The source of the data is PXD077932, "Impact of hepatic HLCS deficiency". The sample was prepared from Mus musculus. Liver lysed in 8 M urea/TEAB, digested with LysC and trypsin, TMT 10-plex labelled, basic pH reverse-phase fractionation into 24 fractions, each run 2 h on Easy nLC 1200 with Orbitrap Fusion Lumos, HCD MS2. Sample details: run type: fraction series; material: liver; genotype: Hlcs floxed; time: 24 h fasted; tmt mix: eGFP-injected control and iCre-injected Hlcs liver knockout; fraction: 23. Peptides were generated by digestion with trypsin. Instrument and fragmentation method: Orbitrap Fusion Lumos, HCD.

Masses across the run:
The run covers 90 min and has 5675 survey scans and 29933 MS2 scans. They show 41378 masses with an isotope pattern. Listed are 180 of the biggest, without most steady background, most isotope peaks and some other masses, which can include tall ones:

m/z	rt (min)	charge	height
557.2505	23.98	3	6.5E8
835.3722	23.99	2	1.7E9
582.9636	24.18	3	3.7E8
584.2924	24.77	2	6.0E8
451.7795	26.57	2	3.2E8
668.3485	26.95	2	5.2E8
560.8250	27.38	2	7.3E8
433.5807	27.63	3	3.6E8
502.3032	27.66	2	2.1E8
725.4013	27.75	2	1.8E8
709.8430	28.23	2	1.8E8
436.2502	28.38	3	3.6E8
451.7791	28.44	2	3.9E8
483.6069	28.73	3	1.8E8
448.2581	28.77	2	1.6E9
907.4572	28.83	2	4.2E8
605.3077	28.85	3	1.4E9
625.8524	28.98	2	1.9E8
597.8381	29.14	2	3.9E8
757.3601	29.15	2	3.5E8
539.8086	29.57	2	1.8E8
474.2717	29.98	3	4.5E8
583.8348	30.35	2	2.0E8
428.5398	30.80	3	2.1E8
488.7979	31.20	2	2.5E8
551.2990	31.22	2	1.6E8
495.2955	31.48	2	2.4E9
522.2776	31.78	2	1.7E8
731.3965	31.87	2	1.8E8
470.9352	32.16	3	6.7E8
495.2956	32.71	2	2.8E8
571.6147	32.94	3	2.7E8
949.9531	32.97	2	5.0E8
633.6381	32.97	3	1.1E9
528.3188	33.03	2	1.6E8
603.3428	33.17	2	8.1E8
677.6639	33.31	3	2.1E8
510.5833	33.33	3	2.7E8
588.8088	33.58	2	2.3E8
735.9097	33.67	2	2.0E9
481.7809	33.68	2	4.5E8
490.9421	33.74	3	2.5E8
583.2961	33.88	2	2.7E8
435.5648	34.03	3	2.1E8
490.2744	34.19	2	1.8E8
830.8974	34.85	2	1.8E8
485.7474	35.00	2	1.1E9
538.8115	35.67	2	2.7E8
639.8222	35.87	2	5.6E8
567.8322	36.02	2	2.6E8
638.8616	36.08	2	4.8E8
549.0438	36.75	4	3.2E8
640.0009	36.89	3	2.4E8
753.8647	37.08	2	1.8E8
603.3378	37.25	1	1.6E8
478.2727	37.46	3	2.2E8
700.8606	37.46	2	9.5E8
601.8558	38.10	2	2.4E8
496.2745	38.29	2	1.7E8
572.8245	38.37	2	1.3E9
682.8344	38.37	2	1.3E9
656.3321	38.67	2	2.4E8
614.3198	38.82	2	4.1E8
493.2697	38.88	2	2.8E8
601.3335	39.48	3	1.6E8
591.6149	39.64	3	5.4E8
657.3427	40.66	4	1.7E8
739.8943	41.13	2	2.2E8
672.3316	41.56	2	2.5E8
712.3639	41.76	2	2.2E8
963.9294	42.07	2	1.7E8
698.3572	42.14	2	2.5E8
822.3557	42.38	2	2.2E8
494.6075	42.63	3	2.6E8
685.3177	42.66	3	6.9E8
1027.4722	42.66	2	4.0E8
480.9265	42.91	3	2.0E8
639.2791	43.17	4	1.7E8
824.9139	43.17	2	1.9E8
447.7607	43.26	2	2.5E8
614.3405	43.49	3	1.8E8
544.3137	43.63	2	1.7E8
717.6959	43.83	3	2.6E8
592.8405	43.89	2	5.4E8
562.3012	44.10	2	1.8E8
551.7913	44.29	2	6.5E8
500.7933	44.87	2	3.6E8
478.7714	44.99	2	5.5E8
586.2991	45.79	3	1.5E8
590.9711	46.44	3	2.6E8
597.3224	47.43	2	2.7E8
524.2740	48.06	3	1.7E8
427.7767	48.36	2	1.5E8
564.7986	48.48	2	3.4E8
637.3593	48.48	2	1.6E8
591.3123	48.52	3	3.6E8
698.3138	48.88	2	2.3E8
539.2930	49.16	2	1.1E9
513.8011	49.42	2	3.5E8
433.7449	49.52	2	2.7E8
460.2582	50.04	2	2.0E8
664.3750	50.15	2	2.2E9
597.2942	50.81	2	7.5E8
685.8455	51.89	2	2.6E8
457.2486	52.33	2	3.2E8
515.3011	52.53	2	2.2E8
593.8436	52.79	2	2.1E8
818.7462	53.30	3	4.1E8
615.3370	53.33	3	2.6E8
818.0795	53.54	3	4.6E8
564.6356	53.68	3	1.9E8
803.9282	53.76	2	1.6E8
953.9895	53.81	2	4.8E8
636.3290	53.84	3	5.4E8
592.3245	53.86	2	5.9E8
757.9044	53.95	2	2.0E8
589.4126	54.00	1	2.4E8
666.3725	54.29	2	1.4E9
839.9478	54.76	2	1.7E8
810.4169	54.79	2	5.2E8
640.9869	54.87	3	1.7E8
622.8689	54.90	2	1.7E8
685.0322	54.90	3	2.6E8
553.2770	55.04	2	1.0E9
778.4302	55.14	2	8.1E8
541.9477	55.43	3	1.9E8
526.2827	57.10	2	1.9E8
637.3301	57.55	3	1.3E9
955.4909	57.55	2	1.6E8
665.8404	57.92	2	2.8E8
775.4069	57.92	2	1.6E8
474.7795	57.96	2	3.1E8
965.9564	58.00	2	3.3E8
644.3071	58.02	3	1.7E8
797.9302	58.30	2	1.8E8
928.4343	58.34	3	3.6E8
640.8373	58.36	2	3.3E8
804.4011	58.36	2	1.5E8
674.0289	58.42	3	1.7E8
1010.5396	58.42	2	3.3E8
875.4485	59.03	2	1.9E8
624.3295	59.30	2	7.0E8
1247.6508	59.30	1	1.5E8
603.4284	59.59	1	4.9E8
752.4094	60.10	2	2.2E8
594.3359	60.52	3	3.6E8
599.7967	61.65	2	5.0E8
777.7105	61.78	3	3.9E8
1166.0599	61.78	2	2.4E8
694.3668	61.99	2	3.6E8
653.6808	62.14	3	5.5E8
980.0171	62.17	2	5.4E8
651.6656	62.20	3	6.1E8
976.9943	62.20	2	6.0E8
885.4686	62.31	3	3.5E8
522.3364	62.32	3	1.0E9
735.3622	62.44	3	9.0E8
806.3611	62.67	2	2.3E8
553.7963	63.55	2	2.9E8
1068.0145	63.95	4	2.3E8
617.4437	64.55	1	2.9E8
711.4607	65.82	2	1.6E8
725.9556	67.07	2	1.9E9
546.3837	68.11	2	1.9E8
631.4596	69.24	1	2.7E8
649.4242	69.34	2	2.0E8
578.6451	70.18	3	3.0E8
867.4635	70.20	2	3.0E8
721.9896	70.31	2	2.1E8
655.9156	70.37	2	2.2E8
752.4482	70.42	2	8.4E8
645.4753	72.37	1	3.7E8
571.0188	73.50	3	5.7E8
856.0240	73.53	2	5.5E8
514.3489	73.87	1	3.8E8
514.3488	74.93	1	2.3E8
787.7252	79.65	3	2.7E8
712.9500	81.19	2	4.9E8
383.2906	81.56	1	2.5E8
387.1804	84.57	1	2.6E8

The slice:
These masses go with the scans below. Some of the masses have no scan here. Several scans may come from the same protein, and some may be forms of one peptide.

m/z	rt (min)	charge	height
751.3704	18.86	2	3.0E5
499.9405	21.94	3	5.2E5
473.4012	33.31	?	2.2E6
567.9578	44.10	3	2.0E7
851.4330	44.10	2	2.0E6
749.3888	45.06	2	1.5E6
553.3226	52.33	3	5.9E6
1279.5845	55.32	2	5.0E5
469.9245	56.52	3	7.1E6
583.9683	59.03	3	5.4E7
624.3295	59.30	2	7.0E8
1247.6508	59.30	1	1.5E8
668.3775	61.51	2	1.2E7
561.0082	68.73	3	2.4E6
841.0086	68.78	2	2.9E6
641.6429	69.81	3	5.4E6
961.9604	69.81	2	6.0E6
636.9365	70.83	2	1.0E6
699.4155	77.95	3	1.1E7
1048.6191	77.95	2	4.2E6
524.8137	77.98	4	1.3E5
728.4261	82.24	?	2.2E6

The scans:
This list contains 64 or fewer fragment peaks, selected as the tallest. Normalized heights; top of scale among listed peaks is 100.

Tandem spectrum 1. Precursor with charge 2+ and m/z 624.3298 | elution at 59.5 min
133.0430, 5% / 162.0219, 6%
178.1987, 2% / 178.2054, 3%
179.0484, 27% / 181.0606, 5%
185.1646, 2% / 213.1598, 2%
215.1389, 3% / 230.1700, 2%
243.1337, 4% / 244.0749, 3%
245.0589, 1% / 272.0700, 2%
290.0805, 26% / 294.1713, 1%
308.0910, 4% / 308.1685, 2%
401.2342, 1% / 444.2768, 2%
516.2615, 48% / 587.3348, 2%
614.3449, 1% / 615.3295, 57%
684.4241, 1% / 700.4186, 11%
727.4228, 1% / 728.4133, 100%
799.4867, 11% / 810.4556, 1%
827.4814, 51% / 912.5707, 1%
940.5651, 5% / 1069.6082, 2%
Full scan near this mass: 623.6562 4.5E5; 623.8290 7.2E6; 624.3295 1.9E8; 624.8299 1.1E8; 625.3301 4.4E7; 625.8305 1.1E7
Annotation:
179.0484 y1
308.0910 y2
401.2342 b2
516.2615 b3
615.3295 b4
728.4133 b5
827.4814 b6
940.5651 b7
1069.6082 b8
290.0805 y2-H2O
810.4556 b6-NH3
587.3348 a4
700.4186 a5
799.4867 a6
912.5707 a7
185.1646 internal-VL-CO
213.1598 internal-VL
215.1389 internal-IE-CO
243.1337 internal-IE
133.0430 immonium C(cam)
230.1700 cleaved tag
Call: [TMT6plex]-GNDVLVIEC[Carbamidomethyl], probability 0.99
Protein: Carbamoyl-phosphate synthase [ammonia], mitochondrial (Cps1, Q8C196)

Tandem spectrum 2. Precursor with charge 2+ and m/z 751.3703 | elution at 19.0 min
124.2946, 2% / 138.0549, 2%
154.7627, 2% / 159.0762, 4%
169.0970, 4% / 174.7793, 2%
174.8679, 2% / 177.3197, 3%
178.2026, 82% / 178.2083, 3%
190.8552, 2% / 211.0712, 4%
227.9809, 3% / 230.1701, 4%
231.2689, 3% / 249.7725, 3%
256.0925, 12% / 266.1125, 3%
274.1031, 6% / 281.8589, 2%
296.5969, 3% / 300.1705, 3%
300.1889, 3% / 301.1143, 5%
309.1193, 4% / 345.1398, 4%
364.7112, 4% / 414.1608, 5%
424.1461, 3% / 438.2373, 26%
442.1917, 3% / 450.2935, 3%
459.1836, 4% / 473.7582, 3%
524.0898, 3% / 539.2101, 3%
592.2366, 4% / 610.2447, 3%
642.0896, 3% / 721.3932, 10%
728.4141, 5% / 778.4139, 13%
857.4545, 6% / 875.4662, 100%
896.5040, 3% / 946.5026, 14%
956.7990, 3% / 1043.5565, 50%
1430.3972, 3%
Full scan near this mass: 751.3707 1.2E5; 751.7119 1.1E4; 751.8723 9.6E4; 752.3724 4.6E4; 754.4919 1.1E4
Annotation:
721.3932 y4
778.4139 y5
875.4662 y6
438.2373 y6²⁺
946.5026 y7
473.7582 y7²⁺
1043.5565 y8
159.0762 b2
274.1031 b3
345.1398 b4
459.1836 b5
857.4545 y6-H2O
256.0925 b3-H2O
539.2101 b6-NH3
610.2447 b7-NH3
169.0970 internal-PA
301.1143 internal-DAN
728.4141 internal-PGSK[TMT6plex]E
230.1701 cleaved tag
Call: GTDANPAPGSK[TMT6plex]EE, probability 0.99
Protein: Extracellular matrix protein 1 (Ecm1, F8WI14)

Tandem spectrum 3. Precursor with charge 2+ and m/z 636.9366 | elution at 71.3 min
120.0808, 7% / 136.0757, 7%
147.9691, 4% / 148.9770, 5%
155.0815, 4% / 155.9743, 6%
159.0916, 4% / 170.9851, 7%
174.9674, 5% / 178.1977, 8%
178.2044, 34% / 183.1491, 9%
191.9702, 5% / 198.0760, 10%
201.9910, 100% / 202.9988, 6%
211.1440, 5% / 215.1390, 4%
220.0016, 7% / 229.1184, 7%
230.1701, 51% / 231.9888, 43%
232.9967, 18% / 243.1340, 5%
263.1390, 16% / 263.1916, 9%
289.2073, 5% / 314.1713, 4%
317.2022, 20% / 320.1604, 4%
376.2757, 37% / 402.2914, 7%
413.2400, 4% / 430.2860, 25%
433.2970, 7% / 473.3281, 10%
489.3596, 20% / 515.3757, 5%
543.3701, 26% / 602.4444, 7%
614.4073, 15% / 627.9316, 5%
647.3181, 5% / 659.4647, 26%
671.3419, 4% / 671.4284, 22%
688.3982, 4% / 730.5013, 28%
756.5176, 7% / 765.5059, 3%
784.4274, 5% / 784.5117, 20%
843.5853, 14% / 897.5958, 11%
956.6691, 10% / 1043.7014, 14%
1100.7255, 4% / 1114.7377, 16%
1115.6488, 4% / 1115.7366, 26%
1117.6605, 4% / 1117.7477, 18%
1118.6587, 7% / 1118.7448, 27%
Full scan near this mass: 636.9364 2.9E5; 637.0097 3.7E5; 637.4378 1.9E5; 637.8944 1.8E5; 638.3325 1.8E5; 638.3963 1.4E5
Annotation:
376.2757 y1
489.3596 y2
602.4444 y3
659.4647 y4
730.5013 y5
843.5853 y6
956.6691 y7
317.2022 b1
430.2860 b2
543.3701 b3
614.4073 b4
671.4284 b5
784.5117 b6
897.5958 b7
289.2073 a1
402.2914 a2
515.3757 a3
756.5176 a6
627.9316 parent-H2O²⁺
230.1701 cleaved tag
Call: [TMT6plex]-SLLAGLLK[TMT6plex], probability 0.99
Protein: RAC-beta serine/threonine-protein kinase (Akt2, Q60823)

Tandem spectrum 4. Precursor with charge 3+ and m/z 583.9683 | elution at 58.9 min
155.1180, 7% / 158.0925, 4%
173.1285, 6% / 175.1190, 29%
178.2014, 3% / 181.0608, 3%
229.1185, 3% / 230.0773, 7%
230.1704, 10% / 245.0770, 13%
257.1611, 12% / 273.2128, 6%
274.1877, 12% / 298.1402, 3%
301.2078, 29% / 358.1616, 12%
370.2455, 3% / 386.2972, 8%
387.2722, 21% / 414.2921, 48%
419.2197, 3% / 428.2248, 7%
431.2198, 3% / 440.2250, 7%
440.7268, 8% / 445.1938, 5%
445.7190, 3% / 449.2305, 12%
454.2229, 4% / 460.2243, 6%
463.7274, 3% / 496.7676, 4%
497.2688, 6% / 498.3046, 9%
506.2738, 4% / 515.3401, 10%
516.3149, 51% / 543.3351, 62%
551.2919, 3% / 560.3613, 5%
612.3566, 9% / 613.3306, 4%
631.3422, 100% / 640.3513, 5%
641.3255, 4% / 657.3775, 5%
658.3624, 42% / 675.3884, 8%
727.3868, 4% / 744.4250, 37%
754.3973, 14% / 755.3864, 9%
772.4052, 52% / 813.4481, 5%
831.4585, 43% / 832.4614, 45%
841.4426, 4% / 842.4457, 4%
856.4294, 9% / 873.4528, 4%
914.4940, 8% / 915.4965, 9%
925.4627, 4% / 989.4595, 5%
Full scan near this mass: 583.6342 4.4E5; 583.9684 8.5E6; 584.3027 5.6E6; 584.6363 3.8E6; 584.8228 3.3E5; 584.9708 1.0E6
Annotation:
175.1190 y1
274.1877 y2
387.2722 y3
516.3149 y4
631.3422 y5
744.4250 y6
831.4585 y7
301.2078 b1
414.2921 b2
543.3351 b3
658.3624 b4
772.4052 b5
158.0925 y1-NH3
257.1611 y2-NH3
370.2455 y3-NH3
498.3046 y4-H2O
613.3306 y5-H2O
813.4481 y7-H2O
914.4940 y8-CH4SO
640.3513 b4-H2O
754.3973 b5-H2O
273.2128 a1
386.2972 a2
515.3401 a3
229.1185 internal-LD
230.0773 internal-N[Deamidated]N
245.0770 internal-EN[Deamidated]
358.1616 internal-LEN[Deamidated]
445.1938 internal-SLDE
230.1704 cleaved tag
832.4614 y7+i
915.4965 y8-CH4SO+i
Call: [TMT6plex]-ALEN[Deamidated]NM[Oxidation]SLDEIVR, probability 0.80; else [TMT6plex]-ALENN[Deamidated]M[Oxidation]SLDEIVR, probability 0.15
The site of the modification is ambiguous.
Protein: Carbamoyl-phosphate synthase [ammonia], mitochondrial (Cps1, Q8C196)

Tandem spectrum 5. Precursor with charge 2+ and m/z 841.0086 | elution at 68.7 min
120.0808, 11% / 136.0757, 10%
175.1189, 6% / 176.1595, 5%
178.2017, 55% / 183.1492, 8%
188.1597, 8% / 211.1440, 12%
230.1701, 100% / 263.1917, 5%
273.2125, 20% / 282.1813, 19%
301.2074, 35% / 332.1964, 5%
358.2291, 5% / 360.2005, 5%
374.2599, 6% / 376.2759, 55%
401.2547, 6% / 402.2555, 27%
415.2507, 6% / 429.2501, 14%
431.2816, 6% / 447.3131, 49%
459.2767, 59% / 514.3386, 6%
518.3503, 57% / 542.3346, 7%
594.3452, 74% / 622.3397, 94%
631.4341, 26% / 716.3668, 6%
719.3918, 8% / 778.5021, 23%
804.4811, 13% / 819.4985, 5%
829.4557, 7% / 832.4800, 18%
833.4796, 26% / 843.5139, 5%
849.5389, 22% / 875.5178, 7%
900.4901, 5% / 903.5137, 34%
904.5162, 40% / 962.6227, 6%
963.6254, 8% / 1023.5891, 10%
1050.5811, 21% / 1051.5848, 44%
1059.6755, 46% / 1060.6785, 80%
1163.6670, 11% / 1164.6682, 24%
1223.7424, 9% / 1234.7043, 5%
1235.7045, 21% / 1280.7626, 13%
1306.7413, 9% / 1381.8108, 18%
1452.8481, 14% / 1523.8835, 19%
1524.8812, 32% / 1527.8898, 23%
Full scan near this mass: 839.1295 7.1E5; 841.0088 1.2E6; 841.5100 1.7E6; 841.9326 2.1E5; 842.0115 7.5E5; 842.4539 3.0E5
Annotation:
376.2759 y1
447.3131 y2
518.3503 y3
631.4341 y4
778.5021 y5
849.5389 y6
962.6227 y7
1059.6755 y8
301.2074 b1
402.2555 b2
459.2767 b3
622.3397 b4
719.3918 b5
832.4800 b6
903.5137 b7
1050.5811 b8
1163.6670 b9
1234.7043 b10
273.2125 a1
374.2599 a2
431.2816 a3
594.3452 a4
804.4811 a6
875.5178 a7
183.1492 internal-PL-CO
211.1440 internal-PL
282.1813 internal-PLA
332.1964 internal-LAF
429.2501 internal-PLAF
542.3346 internal-PLAFI
120.0808 immonium F
136.0757 immonium Y
230.1701 cleaved tag
904.5162 b7+i
Call: [TMT6plex]-ATGYPLAFIAAK[TMT6plex], probability 0.99
Protein: Carbamoyl-phosphate synthase [ammonia], mitochondrial (Cps1, Q8C196)

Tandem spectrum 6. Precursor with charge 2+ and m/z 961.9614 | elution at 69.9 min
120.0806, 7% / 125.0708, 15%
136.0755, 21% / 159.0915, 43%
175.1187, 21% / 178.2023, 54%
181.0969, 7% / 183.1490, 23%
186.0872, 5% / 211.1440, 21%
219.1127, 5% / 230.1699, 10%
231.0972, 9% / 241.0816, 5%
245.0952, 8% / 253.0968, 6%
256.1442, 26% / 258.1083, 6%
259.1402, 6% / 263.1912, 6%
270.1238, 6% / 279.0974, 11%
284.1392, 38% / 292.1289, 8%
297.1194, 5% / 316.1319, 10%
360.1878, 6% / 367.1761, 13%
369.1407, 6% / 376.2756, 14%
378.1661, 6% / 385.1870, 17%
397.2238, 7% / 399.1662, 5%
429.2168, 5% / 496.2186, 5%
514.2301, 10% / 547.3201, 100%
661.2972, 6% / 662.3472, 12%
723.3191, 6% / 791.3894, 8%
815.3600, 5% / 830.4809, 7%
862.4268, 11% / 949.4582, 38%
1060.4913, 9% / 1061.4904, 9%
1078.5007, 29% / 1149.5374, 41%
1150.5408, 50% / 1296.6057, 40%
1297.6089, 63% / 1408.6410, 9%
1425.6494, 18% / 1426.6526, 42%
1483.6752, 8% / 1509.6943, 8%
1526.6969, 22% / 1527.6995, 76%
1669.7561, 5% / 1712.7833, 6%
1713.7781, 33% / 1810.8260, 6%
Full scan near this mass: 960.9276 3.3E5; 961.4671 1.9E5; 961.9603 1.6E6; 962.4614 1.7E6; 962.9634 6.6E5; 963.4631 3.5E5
Annotation:
175.1187 y1
547.3201 y5
662.3472 y6
791.3894 y7
862.4268 y8
949.4582 y9
1078.5007 y10
1149.5374 y11
1296.6057 y12
1425.6494 y13
1526.6969 y14
1712.7833 y15
211.1440 b2
397.2238 b3
1061.4904 b9
259.1402 y2-NH3
360.1878 y3-NH3
1060.4913 y10-H2O
183.1490 a2
219.1127 internal-FA
231.0972 internal-TE
256.1442 internal-PW-CO
284.1392 internal-PW
367.1761 internal-PWT-H2O
378.1661 internal-TEF
385.1870 internal-PWT
514.2301 internal-PWTE
661.2972 internal-PWTEF
120.0806 immonium F
159.0915 immonium W
1150.5408 y11+i
1297.6089 y12+i
Call: LPWTEFAESAEDGLTTR, probability 0.99
Protein: Beta-ureidopropionase (Upb1, Q8VC97)

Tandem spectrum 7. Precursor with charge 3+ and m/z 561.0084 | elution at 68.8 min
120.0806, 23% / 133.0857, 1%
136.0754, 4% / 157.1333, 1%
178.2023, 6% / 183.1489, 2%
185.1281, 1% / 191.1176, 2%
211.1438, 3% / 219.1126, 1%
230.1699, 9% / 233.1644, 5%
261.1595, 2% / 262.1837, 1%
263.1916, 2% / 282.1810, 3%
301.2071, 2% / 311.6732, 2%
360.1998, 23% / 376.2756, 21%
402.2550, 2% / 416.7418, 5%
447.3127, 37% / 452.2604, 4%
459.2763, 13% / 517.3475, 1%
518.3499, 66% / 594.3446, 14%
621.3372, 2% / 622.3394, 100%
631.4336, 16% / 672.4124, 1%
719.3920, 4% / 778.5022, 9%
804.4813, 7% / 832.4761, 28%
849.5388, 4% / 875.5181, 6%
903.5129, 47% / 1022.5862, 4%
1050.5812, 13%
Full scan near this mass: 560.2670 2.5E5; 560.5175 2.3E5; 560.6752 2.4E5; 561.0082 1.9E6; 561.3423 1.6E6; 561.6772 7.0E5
The same neutral mass as scan 5, at another charge and at about the same time. The peaks in common include that scan's b7, b8, y1, y2, y3, y4, y5 and y6.
Annotation:
376.2756 y1
447.3127 y2
518.3499 y3
631.4336 y4
778.5022 y5
849.5388 y6
301.2071 b1
402.2550 b2
459.2763 b3
622.3394 b4
719.3920 b5
832.4761 b6
903.5129 b7
1050.5812 b8
594.3446 a4
804.4813 a6
875.5181 a7
1022.5862 a8
157.1333 internal-LA-CO
183.1489 internal-PL-CO
185.1281 internal-LA
191.1176 internal-AF-CO
211.1438 internal-PL
219.1126 internal-AF
233.1644 internal-FI-CO
261.1595 internal-FI
282.1810 internal-PLA
120.0806 immonium F
136.0754 immonium Y
230.1699 cleaved tag
Call: [TMT6plex]-ATGYPLAFIAAK[TMT6plex], probability 0.99
Protein: Carbamoyl-phosphate synthase [ammonia], mitochondrial (Cps1, Q8C196)

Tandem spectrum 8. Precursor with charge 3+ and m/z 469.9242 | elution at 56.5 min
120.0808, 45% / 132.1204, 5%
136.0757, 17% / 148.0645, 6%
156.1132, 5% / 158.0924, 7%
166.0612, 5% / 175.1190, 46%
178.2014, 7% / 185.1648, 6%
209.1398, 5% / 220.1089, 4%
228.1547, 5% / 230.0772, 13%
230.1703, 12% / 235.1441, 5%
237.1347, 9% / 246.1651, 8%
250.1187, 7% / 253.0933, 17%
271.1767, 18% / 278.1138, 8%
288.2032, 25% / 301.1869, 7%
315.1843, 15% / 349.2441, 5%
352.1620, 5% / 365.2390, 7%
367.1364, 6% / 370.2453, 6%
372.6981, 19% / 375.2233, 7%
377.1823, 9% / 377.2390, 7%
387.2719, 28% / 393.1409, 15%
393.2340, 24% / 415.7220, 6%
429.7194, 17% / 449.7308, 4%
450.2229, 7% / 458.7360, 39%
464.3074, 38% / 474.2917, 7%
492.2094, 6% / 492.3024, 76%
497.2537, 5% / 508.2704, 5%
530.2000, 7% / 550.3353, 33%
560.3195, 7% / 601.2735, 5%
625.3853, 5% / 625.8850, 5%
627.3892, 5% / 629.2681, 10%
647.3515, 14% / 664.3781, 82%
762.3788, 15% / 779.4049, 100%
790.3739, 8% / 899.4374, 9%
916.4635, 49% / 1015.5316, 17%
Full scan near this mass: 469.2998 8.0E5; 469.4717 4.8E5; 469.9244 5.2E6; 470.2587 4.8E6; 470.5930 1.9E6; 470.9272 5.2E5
Annotation: nothing assigned
Call: no peptide assigned

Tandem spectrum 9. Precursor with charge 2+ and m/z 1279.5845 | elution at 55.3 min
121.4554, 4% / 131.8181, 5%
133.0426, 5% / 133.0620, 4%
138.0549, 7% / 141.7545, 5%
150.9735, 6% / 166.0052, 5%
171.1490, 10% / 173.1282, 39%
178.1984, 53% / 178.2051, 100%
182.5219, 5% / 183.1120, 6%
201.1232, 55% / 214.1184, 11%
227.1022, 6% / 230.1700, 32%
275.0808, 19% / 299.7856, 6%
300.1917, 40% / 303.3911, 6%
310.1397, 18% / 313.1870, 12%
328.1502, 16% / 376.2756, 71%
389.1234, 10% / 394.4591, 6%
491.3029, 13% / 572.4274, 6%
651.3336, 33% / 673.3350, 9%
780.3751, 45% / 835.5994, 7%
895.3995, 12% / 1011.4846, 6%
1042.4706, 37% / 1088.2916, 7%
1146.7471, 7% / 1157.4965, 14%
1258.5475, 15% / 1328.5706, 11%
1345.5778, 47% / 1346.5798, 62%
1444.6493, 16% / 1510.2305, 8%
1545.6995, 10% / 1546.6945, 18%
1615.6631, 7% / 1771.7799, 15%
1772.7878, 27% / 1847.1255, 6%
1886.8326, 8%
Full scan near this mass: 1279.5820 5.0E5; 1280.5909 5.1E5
Annotation:
376.2756 y1
491.3029 y2
651.3336 y3
780.3751 y4
895.3995 y5
1042.4706 y6
1157.4965 y7
1258.5475 y8
1345.5778 y9
1444.6493 y10
1545.6995 y11
1771.7799 y13
201.1232 b2
300.1917 b3
673.3350 b6
183.1120 b2-H2O
173.1282 a2
214.1184 internal-VN
227.1022 internal-PE
275.0808 internal-NC[Carbamidomethyl]
310.1397 internal-PET-H2O
313.1870 internal-VVN
328.1502 internal-PET
389.1234 internal-NC[Carbamidomethyl]N
133.0426 immonium C(cam)
230.1700 cleaved tag
1346.5798 y9+i
1772.7878 y13+i
Call: TVVVNC[Carbamidomethyl]NPETVSTDFDEC[Carbamidomethyl]DK[TMT6plex], probability 0.99
Protein: Carbamoyl-phosphate synthase [ammonia], mitochondrial (Cps1, Q8C196)

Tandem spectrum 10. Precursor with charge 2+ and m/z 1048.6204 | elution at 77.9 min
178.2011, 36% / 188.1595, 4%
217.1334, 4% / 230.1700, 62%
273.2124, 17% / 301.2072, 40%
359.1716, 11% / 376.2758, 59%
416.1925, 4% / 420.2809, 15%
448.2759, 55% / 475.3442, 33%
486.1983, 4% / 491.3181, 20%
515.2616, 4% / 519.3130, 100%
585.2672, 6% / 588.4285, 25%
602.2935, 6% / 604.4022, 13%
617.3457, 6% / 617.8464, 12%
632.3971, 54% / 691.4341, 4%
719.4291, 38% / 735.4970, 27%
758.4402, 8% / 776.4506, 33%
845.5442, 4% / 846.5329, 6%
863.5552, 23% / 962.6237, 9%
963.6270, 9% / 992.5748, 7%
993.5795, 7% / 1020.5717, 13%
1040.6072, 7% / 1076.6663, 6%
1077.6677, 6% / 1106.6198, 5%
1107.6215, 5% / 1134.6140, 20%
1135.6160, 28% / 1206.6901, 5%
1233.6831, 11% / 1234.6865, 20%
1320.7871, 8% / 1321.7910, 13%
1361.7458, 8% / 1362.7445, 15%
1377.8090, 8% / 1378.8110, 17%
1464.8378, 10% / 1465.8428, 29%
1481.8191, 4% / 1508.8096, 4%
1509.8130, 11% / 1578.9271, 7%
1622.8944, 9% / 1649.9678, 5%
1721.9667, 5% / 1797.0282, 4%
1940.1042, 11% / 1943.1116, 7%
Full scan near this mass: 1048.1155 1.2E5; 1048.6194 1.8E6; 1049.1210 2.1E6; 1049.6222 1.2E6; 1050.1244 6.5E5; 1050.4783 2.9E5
Annotation:
376.2758 y1
475.3442 y2
588.4285 y3
735.4970 y4
863.5552 y5
962.6237 y6
1076.6663 y7
1320.7871 y9
1377.8090 y10
1464.8378 y11
301.2072 b1
448.2759 b2
519.3130 b3
632.3971 b4
719.4291 b5
776.4506 b6
1020.5717 b8
1134.6140 b9
1233.6831 b10
1361.7458 b11
1508.8096 b12
846.5329 y5-NH3
758.4402 b6-H2O
273.2124 a1
420.2809 a2
491.3181 a3
604.4022 a4
691.4341 a5
992.5748 a8
1106.6198 a9
359.1716 internal-PFN
416.1925 internal-GPFN
230.1700 cleaved tag
963.6270 y6+i
993.5795 a8+i
1077.6677 y7+i
1107.6215 a9+i
1135.6160 b9+i
1321.7910 y9+i
Call: [TMT6plex]-AFAISGPFNVQFLVK[TMT6plex], probability 0.99
Protein: Carbamoyl-phosphate synthase [ammonia], mitochondrial (Cps1, Q8C196)

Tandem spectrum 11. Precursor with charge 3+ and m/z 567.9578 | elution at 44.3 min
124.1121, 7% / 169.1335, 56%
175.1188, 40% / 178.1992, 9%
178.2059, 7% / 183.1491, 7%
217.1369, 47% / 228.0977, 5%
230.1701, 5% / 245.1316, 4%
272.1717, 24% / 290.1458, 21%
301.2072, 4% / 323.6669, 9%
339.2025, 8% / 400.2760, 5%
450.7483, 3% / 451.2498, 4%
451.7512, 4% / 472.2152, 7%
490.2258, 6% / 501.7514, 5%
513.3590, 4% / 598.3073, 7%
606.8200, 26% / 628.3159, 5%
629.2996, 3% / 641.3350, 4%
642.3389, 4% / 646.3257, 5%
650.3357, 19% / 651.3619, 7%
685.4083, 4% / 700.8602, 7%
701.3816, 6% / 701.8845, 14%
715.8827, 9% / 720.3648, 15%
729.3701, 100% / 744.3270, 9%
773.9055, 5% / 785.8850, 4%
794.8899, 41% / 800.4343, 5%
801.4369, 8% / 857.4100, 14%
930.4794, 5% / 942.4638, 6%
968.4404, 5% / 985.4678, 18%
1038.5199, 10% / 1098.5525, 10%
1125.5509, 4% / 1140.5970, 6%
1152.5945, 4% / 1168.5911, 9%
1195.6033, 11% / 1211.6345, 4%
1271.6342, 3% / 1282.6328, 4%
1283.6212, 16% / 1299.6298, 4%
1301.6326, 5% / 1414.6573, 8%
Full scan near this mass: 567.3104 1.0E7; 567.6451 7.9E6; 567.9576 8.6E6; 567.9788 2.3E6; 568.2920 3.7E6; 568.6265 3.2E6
Annotation:
175.1188 y1
290.1458 y2
646.3257 y5
323.6669 y5²⁺
501.7514 y8²⁺
650.3357 y11²⁺
700.8602 y12²⁺
729.3701 y13²⁺
794.8899 y14²⁺
245.1316 b2
606.8200 b11²⁺
642.3389 b12²⁺
472.2152 y4-H2O
628.3159 y5-H2O
629.2996 y5-NH3
744.3270 y6-NH3
857.4100 y7-NH3
985.4678 y8-NH3
1098.5525 y9-NH3
1282.6328 y11-NH3
641.3350 y11-H2O²⁺
720.3648 y13-H2O²⁺
785.8850 y14-H2O²⁺
1038.5199 b10-H2O
1195.6033 b11-NH3
598.3073 b11-NH3²⁺
217.1369 a2
339.2025 internal-PLQ
Call: IMGTSPLQIDRAEDR, probability 0.99
Protein: Carbamoyl-phosphate synthase [ammonia], mitochondrial (Cps1, Q8C196)

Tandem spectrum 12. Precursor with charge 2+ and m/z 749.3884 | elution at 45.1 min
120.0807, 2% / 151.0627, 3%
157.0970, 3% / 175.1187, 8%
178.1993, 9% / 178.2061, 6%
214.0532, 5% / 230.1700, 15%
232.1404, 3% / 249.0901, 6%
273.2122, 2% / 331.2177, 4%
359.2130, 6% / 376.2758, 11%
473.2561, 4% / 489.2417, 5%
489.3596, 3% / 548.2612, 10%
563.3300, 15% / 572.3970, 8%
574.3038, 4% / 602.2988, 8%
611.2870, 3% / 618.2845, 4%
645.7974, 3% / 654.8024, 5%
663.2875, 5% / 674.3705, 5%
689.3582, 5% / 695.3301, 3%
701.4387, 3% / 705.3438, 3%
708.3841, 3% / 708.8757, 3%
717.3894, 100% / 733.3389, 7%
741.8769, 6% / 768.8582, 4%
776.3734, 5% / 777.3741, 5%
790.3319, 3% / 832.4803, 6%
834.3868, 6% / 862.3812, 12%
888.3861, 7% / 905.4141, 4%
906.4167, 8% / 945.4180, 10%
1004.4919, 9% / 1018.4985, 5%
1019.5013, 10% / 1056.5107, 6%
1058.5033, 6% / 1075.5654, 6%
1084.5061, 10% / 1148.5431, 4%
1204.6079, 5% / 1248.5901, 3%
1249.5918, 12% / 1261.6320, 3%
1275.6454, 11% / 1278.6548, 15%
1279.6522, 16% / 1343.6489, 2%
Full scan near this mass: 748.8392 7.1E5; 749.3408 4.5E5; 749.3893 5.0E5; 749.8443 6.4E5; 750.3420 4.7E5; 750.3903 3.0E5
Annotation:
376.2758 y1
489.3596 y2
359.2130 b1
473.2561 b2
602.2988 b3
733.3389 b4
862.3812 b5
572.3970 y3-CH4SO
701.4387 y4-CH4SO
832.4803 y5-CH4SO
1075.5654 y7-CH4SO
945.4180 b6-CH4SO
1058.5033 b7-CH4SO
331.2177 a1
574.3038 a3
705.3438 a4
834.3868 a5
717.3894 parent-CH4SO²⁺
230.1700 cleaved tag
Call: [TMT6plex]-ENEMEM[Oxidation]IK[TMT6plex], probability 0.90
Protein: Cholinesterase (Bche, Q03311)

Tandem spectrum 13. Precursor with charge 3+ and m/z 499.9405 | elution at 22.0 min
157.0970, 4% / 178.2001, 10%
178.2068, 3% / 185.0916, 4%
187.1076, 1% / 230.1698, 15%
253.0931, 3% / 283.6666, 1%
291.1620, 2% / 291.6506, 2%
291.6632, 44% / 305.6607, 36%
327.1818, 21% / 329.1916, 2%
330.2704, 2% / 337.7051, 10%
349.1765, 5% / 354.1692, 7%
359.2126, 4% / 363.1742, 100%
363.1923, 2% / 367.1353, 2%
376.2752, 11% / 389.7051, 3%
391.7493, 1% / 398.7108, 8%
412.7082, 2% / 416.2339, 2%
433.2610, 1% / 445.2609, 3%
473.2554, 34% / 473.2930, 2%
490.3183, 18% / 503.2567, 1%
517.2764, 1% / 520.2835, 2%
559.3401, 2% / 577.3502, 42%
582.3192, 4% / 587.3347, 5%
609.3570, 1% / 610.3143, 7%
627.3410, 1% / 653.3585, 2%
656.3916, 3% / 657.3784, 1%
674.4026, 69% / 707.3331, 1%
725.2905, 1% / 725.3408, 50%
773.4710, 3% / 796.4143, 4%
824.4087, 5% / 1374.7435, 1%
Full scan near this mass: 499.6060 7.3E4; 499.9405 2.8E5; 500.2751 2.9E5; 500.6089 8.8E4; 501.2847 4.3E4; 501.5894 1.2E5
Annotation:
376.2752 y1
490.3183 y2
577.3502 y3
674.4026 y4
337.7051 y4²⁺
773.4710 y5
359.2126 b1
416.2339 b2
473.2554 b3
610.3143 b4
305.6607 b4²⁺
725.3408 b5
363.1742 b5²⁺
824.4087 b6
412.7082 b6²⁺
473.2930 y2-NH3
559.3401 y3-H2O
656.3916 y4-H2O
657.3784 y4-NH3
329.1916 y4-NH3²⁺
707.3331 b5-H2O
354.1692 b5-H2O²⁺
445.2609 a3
582.3192 a4
796.4143 a6
157.0970 internal-PS-CO
185.0916 internal-PS
253.0931 internal-HD
367.1353 internal-GGHD
230.1698 cleaved tag
Call: [TMT6plex]-EGGHDVPSNK[TMT6plex], probability 0.99
Protein: F-box-like/WD repeat-containing protein TBL1X (Tbl1x, Q9QXE7)

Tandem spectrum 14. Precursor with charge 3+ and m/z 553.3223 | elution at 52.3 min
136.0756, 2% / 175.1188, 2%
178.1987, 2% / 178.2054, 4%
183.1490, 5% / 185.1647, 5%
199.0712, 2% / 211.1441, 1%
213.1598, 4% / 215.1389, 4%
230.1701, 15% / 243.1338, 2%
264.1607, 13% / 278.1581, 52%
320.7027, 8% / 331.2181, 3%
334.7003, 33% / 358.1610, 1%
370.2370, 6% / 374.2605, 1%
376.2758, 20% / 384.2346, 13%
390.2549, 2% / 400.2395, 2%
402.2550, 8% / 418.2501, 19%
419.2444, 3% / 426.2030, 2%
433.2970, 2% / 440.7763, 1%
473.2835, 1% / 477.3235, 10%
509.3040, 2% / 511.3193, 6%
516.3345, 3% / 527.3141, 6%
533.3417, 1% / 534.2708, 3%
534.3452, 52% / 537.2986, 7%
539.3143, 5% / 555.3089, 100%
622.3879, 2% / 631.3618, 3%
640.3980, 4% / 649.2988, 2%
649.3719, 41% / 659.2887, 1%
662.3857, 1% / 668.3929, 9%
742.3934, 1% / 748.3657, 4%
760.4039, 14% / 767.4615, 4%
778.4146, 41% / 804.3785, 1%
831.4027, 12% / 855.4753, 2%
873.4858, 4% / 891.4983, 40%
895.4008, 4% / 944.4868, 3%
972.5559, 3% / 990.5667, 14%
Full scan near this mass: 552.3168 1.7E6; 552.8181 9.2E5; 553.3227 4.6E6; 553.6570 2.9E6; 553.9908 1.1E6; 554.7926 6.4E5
Annotation:
376.2758 y1
477.3235 y2
534.3452 y3
649.3719 y4
778.4146 y5
891.4983 y6
990.5667 y7
331.2181 b1
402.2550 b2
555.3089 b3
278.1581 b3²⁺
668.3929 b4
334.7003 b4²⁺
767.4615 b5
384.2346 b5²⁺
440.7763 b6²⁺
516.3345 y3-H2O
631.3618 y4-H2O
760.4039 y5-H2O
873.4858 y6-H2O
972.5559 y7-H2O
537.2986 b3-H2O
374.2605 a2
527.3141 a3
640.3980 a4
185.1647 internal-IV-CO
213.1598 internal-IV
215.1389 internal-LE-CO
243.1338 internal-LE
358.1610 internal-LED
230.1701 cleaved tag
Call: [TMT6plex]-TAH[Oxidation]IVLEDGTK[TMT6plex], probability 0.50
Protein: Carbamoyl-phosphate synthase [ammonia], mitochondrial (Cps1, Q8C196), if the peptide is right

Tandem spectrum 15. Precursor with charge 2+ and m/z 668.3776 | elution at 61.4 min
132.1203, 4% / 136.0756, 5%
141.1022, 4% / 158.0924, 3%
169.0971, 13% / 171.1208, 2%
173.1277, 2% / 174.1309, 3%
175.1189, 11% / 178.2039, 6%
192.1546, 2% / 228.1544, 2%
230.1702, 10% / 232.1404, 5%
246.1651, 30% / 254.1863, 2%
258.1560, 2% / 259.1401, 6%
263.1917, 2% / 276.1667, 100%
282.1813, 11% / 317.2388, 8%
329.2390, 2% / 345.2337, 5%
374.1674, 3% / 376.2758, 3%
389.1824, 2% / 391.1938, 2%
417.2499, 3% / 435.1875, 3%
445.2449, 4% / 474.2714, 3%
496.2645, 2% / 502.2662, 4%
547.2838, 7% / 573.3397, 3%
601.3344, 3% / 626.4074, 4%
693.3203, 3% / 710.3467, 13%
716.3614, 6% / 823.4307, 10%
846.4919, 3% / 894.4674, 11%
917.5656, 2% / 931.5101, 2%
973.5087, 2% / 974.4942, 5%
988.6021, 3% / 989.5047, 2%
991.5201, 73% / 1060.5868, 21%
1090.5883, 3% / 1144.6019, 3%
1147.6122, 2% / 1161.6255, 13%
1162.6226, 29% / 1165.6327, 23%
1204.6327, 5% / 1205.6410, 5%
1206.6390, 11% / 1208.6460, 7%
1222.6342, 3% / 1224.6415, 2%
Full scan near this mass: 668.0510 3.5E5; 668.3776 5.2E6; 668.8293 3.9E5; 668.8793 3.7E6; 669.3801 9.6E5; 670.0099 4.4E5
Annotation: nothing assigned
Call: unknown

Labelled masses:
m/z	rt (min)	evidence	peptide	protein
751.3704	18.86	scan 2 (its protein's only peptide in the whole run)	GTDANPAPGSK[TMT6plex]EE	Ecm1 (rests on one peptide)
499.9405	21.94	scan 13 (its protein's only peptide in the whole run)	[TMT6plex]-EGGHDVPSNK[TMT6plex]	Tbl1x (rests on one peptide)
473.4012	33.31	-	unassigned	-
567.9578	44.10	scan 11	IMGTSPLQIDRAEDR	Cps1
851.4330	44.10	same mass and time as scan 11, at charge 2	IMGTSPLQIDRAEDR	Cps1
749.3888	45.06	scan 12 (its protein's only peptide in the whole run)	[TMT6plex]-ENEMEM[Oxidation]IK[TMT6plex]	Bche (rests on one peptide)
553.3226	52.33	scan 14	[TMT6plex]-TAH[Oxidation]IVLEDGTK[TMT6plex] (only a guess)	Cps1, if the peptide is right
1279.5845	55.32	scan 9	TVVVNC[Carbamidomethyl]NPETVSTDFDEC[Carbamidomethyl]DK[TMT6plex]	Cps1
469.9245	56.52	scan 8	unassigned	-
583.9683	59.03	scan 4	[TMT6plex]-ALEN[Deamidated]NM[Oxidation]SLDEIVR (site uncertain)	Cps1
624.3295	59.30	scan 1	[TMT6plex]-GNDVLVIEC[Carbamidomethyl]	Cps1
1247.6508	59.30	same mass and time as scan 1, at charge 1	[TMT6plex]-GNDVLVIEC[Carbamidomethyl]	Cps1
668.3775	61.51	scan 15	unassigned	-
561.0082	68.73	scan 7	[TMT6plex]-ATGYPLAFIAAK[TMT6plex]	Cps1
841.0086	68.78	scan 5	[TMT6plex]-ATGYPLAFIAAK[TMT6plex]	Cps1
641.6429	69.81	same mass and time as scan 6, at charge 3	LPWTEFAESAEDGLTTR	Upb1
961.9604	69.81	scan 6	LPWTEFAESAEDGLTTR	Upb1
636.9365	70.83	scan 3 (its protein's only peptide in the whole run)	[TMT6plex]-SLLAGLLK[TMT6plex]	Akt2 (rests on one peptide)
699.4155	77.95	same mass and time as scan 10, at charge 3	[TMT6plex]-AFAISGPFNVQFLVK[TMT6plex]	Cps1
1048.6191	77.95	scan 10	[TMT6plex]-AFAISGPFNVQFLVK[TMT6plex]	Cps1
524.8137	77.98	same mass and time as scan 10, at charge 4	[TMT6plex]-AFAISGPFNVQFLVK[TMT6plex]	Cps1
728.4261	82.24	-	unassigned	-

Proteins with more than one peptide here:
- Scans 1, 4, 5, 7, 9, 10 and 11: 6 peptides of Carbamoyl-phosphate synthase [ammonia], mitochondrial (Cps1, Q8C196). These scans cover residues 729-740, 857-869, 1010-1029, 1075-1089 and 1233-1256 of its 1500 residues. Scan 14 may belong here too.